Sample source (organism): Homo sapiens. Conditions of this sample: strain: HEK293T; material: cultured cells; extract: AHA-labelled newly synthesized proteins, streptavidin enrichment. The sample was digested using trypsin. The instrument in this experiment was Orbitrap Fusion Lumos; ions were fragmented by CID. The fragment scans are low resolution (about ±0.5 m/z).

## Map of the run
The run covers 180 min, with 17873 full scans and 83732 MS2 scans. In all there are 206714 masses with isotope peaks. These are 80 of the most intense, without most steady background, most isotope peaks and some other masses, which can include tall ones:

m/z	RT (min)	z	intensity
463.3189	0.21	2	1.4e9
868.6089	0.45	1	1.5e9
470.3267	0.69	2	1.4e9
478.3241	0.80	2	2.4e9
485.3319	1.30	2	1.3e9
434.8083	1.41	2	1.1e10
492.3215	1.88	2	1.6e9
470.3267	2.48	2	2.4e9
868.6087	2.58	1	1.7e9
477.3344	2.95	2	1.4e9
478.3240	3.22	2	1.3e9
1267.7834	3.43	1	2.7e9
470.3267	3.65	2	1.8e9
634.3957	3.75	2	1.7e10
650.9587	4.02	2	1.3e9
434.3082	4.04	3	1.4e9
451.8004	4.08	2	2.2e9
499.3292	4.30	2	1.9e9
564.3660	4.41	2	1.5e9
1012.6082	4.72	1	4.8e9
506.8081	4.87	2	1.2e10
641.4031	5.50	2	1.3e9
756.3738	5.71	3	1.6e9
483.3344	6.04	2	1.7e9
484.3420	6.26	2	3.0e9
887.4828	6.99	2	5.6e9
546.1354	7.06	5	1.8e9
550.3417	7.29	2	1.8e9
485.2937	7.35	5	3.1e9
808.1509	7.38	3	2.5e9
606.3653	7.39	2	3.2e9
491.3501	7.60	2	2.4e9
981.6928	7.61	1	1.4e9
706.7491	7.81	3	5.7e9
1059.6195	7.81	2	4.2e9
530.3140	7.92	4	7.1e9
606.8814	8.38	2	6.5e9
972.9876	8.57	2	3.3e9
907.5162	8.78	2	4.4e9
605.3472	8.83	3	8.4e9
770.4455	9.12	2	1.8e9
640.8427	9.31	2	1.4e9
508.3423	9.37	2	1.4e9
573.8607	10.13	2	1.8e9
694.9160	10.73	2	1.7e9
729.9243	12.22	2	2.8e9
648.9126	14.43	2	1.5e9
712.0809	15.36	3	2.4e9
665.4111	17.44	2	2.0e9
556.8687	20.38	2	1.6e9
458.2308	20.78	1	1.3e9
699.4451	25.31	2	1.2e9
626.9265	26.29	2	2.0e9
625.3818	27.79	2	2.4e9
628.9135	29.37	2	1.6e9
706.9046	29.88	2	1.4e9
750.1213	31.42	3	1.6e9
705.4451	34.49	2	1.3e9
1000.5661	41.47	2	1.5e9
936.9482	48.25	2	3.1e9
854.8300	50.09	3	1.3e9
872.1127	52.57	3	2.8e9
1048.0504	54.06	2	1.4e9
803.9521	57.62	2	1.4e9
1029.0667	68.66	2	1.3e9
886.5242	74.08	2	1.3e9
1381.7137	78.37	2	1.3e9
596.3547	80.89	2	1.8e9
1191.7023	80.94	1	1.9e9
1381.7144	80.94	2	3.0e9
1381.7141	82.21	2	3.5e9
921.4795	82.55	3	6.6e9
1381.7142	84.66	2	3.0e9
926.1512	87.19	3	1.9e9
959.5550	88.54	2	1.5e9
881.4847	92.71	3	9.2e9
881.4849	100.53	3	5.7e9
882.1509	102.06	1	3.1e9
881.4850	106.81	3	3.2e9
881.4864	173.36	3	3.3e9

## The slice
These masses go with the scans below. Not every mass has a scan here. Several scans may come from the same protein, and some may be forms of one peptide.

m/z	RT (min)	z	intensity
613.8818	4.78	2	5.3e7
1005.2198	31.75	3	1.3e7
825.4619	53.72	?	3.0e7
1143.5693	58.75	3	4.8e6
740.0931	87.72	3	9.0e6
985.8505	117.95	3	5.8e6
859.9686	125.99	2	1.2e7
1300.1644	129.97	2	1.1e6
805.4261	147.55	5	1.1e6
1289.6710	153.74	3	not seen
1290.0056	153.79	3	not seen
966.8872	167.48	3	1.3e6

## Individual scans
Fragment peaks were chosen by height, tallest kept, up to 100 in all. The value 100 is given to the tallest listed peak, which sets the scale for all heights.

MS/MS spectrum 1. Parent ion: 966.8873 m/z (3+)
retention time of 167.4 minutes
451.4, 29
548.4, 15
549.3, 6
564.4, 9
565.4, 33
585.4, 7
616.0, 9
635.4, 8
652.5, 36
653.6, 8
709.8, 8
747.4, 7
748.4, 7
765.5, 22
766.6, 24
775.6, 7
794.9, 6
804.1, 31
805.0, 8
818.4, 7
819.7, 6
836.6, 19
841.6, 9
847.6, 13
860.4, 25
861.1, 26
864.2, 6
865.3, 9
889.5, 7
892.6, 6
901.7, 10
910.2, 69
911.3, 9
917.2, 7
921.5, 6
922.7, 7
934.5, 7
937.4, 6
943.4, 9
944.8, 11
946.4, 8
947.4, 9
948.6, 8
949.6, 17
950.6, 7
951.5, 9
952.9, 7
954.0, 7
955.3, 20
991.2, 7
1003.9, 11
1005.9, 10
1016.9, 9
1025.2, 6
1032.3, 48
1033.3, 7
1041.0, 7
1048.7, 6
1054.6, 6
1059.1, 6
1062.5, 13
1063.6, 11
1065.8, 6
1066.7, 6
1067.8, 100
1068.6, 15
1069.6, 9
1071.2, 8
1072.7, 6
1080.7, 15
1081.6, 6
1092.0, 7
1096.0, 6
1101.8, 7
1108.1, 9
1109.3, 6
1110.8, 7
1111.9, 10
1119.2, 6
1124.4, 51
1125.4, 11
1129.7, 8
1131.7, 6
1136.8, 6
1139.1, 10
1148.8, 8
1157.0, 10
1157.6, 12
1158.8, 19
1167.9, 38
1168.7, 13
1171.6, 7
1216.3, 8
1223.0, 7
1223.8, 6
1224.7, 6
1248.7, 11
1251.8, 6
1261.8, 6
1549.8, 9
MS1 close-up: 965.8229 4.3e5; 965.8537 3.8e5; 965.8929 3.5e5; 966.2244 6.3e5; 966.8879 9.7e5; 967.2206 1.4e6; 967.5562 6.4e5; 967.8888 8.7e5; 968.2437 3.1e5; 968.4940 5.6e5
Assignment: [+304.2071]-ETQAINSSLSTLGLVIMALSNK[+304.2071] (0.90)
Fragment matches:
451.4 y_1
548.4 y_2-NH3
549.3 y_2-NH3 13C
565.4 y_2
635.4 a_3 or y_3-NH3
652.5 y_3
653.6 y_3 13C
765.5 y_4
766.6 b_12-H2O^2+
775.6 b_12^2+
804.1 b_13^2+
836.6 y_5
847.6 b_5
860.4 b_14^2+
910.2 b_15^2+
949.6 y_6-H2O
1032.3 b_17^2+
1048.7 b_7
1067.8 b_18^2+
1080.7 y_7
1081.6 y_7 13C
1124.4 b_19^2+
1158.8 b_20-H2O^2+
1167.9 b_20^2+
1248.7 b_9
1549.8 b_12

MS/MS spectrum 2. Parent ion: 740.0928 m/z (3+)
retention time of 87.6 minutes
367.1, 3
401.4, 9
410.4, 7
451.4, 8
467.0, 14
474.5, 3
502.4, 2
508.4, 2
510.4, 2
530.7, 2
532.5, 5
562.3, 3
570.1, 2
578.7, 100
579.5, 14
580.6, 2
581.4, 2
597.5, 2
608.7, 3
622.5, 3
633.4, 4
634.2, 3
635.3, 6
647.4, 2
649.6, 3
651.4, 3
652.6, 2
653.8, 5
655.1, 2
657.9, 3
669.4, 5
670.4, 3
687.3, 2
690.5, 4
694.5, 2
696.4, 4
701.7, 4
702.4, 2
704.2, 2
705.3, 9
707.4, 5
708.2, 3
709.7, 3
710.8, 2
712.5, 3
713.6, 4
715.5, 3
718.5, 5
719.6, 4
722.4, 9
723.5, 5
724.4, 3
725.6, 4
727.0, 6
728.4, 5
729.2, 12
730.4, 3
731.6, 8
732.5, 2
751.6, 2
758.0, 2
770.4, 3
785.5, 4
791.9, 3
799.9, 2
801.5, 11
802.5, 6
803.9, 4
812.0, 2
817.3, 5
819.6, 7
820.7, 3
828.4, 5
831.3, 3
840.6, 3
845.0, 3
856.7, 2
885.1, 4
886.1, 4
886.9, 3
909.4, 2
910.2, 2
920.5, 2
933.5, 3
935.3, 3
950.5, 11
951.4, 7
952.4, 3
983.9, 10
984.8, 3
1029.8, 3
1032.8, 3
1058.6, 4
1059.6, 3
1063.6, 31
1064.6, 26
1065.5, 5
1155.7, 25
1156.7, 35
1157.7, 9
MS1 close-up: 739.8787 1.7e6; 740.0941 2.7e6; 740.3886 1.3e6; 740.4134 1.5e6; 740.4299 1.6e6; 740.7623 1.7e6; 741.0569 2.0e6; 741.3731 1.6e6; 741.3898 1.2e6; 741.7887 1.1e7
Assignment: [+304.2071]-QEAVSMIPPLLLNVRPH (0.99)
Fragment matches:
508.4 y_4
562.3 b_2
578.7 y_10^2+
622.5 y_5
633.4 b_3
801.5 b_5-H2O
950.5 b_6
951.4 b_6 13C
983.9 b_15^2+
1058.6 y_9
1059.6 y_9 13C
1063.6 b_7
1064.6 b_7 13C
1155.7 y_10

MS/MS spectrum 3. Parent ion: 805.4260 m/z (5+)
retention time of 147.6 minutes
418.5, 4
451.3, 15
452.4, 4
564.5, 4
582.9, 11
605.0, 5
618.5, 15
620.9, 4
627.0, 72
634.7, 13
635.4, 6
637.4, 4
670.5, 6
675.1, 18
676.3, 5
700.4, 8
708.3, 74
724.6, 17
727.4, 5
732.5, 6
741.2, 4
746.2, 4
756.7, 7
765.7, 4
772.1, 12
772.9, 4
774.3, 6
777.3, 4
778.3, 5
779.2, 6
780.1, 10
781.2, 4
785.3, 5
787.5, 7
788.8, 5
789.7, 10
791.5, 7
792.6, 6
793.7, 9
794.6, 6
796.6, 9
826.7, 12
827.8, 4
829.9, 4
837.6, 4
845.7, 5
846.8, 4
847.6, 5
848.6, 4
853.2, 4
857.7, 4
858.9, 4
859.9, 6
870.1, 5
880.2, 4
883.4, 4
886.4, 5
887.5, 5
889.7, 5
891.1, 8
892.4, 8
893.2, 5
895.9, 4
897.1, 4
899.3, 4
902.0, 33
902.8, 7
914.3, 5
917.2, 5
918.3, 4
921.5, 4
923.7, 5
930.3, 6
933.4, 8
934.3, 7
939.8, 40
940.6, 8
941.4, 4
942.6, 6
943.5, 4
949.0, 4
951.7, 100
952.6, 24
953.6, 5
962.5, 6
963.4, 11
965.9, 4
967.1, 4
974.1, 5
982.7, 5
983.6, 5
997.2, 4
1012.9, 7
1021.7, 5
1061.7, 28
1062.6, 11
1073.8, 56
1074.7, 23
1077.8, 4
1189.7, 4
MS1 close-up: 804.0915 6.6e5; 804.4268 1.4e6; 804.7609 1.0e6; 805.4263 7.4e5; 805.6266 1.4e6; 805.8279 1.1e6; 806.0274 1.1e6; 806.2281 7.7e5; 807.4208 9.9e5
Assignment: [+304.2071]-TTQLIEMLHADMNVPFPEGFVIANDVDNK[+304.2071]R (0.90)
Fragment matches:
582.9 y_7^2+
618.5 y_8^2+ or b_3-NH3
635.4 b_3
675.1 y_9^2+
708.3 y_16^3+
724.6 y_10^2+
826.7 y_12^2+
902.0 b_13^2+
939.8 y_14^2+
951.7 b_14^2+
1061.7 y_16^2+
1073.8 b_16^2+

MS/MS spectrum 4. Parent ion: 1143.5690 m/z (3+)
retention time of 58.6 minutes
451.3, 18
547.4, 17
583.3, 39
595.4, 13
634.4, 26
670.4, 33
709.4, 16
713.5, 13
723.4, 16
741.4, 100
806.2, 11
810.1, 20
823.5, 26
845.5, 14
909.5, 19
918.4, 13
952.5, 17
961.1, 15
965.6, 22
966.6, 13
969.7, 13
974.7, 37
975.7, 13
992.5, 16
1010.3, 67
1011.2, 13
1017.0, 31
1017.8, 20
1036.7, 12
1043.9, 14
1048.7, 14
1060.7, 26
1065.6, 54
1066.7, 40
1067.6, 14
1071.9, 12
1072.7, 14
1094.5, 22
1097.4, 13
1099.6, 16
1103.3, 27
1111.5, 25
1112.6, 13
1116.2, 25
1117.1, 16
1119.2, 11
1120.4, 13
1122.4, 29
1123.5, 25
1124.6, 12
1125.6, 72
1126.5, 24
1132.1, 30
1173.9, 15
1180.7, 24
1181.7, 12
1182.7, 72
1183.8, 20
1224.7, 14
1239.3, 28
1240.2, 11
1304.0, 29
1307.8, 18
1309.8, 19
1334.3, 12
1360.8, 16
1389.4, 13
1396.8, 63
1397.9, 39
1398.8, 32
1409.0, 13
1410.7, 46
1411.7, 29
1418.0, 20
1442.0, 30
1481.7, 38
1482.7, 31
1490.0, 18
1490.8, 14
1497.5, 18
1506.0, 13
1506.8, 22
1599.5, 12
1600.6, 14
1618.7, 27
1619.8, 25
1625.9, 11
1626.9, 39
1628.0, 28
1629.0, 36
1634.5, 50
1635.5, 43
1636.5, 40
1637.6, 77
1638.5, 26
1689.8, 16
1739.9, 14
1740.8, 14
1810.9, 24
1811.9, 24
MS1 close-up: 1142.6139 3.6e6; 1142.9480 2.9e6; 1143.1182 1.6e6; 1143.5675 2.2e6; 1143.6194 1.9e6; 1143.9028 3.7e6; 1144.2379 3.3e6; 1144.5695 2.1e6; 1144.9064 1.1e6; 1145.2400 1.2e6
Assignment: [+304.2071]-LESPSFTGTGDTEIAHATEDLENNGSK[+304.2071] (0.99)
Fragment matches:
451.3 y_1
547.4 b_2
595.4 y_3
634.4 b_3
709.4 y_4
713.5 b_4-H2O
741.4 y_11^2+
810.1 y_12^2+
823.5 y_5
845.5 y_13^2+
952.5 y_6
965.6 b_6
974.7 b_16^2+
1010.3 b_17^2+
1017.0 y_16^2+
1048.7 b_7-H2O or y_7-NH3
1060.7 b_18^2+
1065.6 y_7
1103.3 y_18^2+
1116.2 b_19-H2O^2+
1180.7 y_8
1181.7 y_8 13C
1224.7 b_9
1239.3 b_21^2+
1304.0 b_22^2+
1309.8 y_9
1360.8 b_23^2+
1396.8 b_11
1397.9 b_11 13C
1410.7 y_10
1411.7 y_10 13C
1418.0 b_24^2+
1442.0 y_25^2+
1481.7 y_11
1482.7 y_11 13C
1490.0 b_26^2+
1618.7 y_12
1619.8 y_12 13C
1626.9 b_13
1628.0 b_13 13C
1689.8 y_13
1739.9 b_14
1740.8 b_14 13C
1810.9 b_15
1811.9 b_15 13C

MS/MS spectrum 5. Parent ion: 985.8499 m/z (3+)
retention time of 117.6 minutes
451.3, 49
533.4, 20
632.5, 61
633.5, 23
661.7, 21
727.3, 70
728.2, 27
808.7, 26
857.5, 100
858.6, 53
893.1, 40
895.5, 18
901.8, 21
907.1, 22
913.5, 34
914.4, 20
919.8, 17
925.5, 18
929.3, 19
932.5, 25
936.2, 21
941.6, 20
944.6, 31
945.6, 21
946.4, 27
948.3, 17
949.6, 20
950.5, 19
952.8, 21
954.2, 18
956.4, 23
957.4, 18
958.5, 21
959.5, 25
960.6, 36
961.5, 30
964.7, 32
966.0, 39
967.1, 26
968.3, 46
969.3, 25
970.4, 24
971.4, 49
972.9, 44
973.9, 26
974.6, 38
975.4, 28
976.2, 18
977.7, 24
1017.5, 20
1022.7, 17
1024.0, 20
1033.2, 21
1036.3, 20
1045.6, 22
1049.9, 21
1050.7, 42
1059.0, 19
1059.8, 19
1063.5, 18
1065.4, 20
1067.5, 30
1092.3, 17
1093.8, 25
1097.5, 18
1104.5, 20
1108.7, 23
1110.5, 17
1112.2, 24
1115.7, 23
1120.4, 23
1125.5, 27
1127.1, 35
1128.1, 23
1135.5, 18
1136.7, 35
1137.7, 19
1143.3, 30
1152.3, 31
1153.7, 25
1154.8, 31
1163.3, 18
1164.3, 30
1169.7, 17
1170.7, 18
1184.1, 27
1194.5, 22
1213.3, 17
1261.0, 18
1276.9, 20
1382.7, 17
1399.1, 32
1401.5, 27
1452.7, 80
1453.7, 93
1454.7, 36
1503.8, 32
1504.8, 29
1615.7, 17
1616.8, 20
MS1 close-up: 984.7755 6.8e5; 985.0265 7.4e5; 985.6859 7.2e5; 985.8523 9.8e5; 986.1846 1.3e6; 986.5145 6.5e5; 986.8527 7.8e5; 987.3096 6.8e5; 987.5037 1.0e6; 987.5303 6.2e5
Assignment: [+304.2071]-VEVPQPLSWYPEELAWHTNLSR (0.99)
Fragment matches:
533.4 b_2
632.5 b_3
633.5 b_3 13C
727.3 y_6 or y_12^2+
808.7 y_13^2+ or y_20^3+
857.5 b_5
858.6 b_5 13C
901.8 y_14^2+
913.5 y_7
914.4 y_7 13C
1097.5 y_9
1136.7 b_8-H2O
1137.7 b_8-H2O 13C
1154.8 b_8
1276.9 y_21^2+
1452.7 y_12
1503.8 b_10
1504.8 b_10 13C
1615.7 y_13
1616.8 y_13 13C

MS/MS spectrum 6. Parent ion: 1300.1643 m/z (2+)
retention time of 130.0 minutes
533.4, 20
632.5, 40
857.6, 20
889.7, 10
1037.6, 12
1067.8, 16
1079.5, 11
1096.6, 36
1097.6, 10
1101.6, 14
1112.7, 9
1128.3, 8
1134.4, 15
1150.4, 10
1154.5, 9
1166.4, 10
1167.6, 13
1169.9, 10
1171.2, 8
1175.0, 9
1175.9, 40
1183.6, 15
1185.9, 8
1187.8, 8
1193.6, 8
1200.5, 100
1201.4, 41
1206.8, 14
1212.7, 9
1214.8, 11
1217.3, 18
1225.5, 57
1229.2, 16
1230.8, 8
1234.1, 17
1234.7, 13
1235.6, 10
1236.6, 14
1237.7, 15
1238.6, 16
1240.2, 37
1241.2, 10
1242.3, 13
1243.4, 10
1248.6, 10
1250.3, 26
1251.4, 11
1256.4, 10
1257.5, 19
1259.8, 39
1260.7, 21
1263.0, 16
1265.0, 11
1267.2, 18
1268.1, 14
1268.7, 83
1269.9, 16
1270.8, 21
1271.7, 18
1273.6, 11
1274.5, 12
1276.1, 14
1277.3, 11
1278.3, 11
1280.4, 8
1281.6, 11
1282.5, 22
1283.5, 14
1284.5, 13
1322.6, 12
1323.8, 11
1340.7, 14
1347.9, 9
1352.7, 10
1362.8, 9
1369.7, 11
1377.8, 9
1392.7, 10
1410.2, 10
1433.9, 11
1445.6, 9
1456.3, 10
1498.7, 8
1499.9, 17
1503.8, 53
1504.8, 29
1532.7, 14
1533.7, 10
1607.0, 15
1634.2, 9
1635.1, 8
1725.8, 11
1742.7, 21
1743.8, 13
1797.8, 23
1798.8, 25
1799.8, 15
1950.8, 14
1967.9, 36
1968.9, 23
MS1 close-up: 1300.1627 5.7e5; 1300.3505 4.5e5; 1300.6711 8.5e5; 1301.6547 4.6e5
Against scan 5, this peptide measures about 356.21 Da lighter. Shared peaks include that scan's b_2, b_3, b_5 and b_10. Shifted by that mass: that scan's y_12 to 1096.6 (y_9 here), y_13 to 1259.8 (y_10 here).
Assignment: [+304.2071]-VEVPQPLSWYPEELAWHTN (0.99)
Fragment matches:
533.4 b_2
632.5 b_3
857.6 b_5
1067.8 b_7
1079.5 y_9-NH3
1096.6 y_9
1097.6 y_9 13C
1259.8 y_10
1260.7 y_10 13C
1445.6 y_11
1503.8 b_10
1504.8 b_10 13C
1532.7 y_12
1533.7 y_12 13C
1725.8 y_14-NH3
1742.7 y_14
1743.8 y_14 13C
1967.9 y_16
1968.9 y_16 13C

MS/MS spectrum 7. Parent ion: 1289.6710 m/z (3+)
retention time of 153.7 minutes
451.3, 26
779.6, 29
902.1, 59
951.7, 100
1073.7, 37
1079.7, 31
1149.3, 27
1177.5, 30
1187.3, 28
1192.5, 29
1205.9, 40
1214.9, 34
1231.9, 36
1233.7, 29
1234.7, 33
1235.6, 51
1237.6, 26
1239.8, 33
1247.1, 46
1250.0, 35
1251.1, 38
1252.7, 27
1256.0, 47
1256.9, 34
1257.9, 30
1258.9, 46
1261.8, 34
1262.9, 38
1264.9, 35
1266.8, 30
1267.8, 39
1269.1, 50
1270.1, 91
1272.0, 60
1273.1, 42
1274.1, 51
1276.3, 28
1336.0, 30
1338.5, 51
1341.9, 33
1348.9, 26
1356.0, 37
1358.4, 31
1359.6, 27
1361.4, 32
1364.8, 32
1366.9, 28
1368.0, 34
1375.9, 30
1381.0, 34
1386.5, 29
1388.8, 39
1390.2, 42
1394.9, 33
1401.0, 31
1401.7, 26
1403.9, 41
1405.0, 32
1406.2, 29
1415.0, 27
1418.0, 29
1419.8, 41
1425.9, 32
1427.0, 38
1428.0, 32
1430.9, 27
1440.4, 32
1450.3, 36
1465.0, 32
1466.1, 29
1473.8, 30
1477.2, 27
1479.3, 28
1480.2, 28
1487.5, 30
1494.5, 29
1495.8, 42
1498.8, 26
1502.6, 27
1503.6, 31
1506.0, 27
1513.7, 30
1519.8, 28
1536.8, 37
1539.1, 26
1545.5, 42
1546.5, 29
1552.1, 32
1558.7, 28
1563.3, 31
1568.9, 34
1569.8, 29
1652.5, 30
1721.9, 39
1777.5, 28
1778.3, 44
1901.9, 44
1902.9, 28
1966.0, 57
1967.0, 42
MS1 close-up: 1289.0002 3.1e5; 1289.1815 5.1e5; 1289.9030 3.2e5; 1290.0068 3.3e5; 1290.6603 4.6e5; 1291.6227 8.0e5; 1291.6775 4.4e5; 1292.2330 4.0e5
Against scan 3, this peptide measures about 156.10 Da lighter. Recurring here: that scan's b_13^2+, b_14^2+ and b_16^2+.
Assignment: [+304.2071]-TTQLIEMLHADMNVPFPEGFVIANDVDNK[+304.2071] (0.90)
Fragment matches:
451.3 y_1
779.6 y_4 or b_11^2+
902.1 b_13^2+
951.7 b_14^2+
1073.7 b_16^2+
1079.7 y_7
1192.5 y_8
1214.9 b_19^2+
1234.7 b_8
1338.5 b_21^2+
1394.9 b_22^2+
1487.5 b_24^2+
1495.8 y_11
1503.6 y_24^2+
1721.9 y_13
1901.9 b_14
1902.9 b_14 13C
1966.0 y_15
1967.0 y_15 13C

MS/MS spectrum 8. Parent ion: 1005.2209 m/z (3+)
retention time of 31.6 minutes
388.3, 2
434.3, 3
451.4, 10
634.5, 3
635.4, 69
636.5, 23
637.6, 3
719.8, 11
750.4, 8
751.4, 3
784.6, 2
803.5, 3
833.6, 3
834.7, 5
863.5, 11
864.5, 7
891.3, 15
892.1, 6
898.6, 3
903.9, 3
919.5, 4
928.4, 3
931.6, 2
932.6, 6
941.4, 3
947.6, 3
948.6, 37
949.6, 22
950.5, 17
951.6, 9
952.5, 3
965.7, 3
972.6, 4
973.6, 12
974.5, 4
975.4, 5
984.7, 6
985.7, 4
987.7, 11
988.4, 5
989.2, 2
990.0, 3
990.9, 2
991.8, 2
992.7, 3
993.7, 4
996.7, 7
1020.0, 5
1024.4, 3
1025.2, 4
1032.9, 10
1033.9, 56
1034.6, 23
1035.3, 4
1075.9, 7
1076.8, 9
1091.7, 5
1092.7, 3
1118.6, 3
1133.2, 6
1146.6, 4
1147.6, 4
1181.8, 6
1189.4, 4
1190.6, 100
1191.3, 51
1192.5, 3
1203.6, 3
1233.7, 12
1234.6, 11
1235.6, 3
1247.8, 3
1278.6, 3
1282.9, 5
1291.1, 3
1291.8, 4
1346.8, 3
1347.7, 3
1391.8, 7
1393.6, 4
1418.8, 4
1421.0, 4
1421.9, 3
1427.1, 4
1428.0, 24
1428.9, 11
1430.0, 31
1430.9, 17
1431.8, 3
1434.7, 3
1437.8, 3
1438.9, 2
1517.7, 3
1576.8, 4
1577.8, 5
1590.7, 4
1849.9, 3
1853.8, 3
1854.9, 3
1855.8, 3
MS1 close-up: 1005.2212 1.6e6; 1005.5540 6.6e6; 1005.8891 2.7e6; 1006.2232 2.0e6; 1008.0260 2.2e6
Assignment: [+304.2071]-ESTQLSPADLTEGK[+304.2071]PTDPSK[+304.2071] (0.99)
Fragment matches:
451.4 y_1
635.4 y_3
636.5 y_3 13C
719.8 y_8^2+
750.4 y_4 or b_4
833.6 y_5-H2O
834.7 y_10^2+
863.5 b_5
864.5 b_5 13C
891.3 y_11^2+
932.6 b_6-H2O
948.6 y_6 or y_12^2+
1032.9 y_14^2+
1033.9 b_14^2+
1118.6 b_8
1190.6 b_17^2+
1233.7 b_9
1234.6 b_9 13C
1346.8 b_10
1347.7 b_10 13C
1437.8 y_8
1438.9 y_8 13C
1576.8 b_12

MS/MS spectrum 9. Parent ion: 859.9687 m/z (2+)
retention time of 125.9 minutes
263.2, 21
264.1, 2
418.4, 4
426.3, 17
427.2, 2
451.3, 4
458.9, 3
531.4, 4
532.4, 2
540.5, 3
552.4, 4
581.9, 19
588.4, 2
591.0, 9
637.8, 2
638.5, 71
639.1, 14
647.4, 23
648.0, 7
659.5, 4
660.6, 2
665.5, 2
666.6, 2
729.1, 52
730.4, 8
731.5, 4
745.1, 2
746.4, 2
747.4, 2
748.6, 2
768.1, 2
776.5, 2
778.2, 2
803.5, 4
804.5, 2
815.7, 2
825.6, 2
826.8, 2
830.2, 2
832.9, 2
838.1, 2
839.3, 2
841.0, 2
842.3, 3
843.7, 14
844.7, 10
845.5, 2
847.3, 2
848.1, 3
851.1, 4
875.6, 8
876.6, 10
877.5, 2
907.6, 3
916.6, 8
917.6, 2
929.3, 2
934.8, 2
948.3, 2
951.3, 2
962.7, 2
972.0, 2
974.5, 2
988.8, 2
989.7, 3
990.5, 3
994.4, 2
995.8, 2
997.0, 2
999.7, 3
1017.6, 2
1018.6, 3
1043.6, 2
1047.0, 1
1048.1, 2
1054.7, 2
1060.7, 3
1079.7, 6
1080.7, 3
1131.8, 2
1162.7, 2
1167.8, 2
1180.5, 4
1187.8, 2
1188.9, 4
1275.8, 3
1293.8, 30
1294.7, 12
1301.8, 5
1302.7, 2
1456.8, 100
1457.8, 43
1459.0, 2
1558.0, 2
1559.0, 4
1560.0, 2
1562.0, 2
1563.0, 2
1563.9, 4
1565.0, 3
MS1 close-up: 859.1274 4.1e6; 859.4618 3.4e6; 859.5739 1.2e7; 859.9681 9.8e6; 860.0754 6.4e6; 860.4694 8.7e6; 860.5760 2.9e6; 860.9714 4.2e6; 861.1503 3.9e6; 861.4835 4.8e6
Assignment: [+304.2071]-LAQEGIYTLYPF (0.98)
Fragment matches:
263.2 y_2
418.4 b_1
426.3 y_3
427.2 y_3 13C
851.1 parent-H2O^2+
1079.7 b_7
1080.7 b_7 13C
1275.8 b_9-H2O
1293.8 b_9
1294.7 b_9 13C
1301.8 y_11
1302.7 y_11 13C
1456.8 b_10
1457.8 b_10 13C

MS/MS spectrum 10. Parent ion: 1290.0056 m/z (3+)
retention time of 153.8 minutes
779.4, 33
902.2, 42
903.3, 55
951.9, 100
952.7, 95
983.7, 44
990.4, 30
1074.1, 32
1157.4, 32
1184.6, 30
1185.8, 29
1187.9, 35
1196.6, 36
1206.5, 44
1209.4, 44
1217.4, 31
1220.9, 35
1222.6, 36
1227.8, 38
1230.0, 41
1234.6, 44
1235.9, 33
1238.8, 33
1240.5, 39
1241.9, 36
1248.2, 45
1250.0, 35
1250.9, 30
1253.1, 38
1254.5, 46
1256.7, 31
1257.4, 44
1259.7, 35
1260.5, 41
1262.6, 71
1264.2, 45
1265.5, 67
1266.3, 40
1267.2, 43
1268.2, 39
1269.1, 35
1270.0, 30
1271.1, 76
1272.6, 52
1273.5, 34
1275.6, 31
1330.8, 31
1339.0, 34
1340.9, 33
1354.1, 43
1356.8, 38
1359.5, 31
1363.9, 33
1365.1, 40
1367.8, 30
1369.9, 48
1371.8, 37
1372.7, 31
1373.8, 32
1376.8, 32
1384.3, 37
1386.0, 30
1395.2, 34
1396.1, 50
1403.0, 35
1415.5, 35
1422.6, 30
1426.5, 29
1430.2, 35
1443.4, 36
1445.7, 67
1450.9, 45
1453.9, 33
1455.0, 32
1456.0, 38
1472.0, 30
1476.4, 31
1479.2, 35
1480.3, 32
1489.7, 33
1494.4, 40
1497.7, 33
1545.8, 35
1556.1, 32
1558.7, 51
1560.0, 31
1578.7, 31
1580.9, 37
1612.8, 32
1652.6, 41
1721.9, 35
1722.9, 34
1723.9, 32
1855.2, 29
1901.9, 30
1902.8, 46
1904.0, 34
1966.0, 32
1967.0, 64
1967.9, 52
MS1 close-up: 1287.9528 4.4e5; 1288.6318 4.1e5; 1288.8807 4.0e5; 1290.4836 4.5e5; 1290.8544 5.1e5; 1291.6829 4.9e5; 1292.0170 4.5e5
Assignment: none found

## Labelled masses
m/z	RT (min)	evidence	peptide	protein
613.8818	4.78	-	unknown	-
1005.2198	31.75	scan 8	[+304.2071]-ESTQLSPADLTEGK[+304.2071]PTDPSK[+304.2071]	NSUN2
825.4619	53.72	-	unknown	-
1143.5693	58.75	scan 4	[+304.2071]-LESPSFTGTGDTEIAHATEDLENNGSK[+304.2071]	NSUN2
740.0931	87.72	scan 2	[+304.2071]-QEAVSMIPPLLLNVRPH	NSUN2
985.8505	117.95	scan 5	[+304.2071]-VEVPQPLSWYPEELAWHTNLSR	NSUN2
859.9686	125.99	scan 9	[+304.2071]-LAQEGIYTLYPF	NSUN2
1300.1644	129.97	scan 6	[+304.2071]-VEVPQPLSWYPEELAWHTN	NSUN2
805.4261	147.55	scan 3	[+304.2071]-TTQLIEMLHADMNVPFPEGFVIANDVDNK[+304.2071]R	NSUN2
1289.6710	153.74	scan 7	[+304.2071]-TTQLIEMLHADMNVPFPEGFVIANDVDNK[+304.2071]	NSUN2
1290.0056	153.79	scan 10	unknown	-
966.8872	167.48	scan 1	[+304.2071]-ETQAINSSLSTLGLVIMALSNK[+304.2071]	KIFC1

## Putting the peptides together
- Scans 2, 3, 4, 5, 6, 7, 8 and 9: 8 peptides of RNA cytosine C(5)-methyltransferase NSUN2 (NSUN2, Q08J23). These scans cover residues 112-133, 161-177, 191-220, 451-497 and 603-614 of its 767 residues.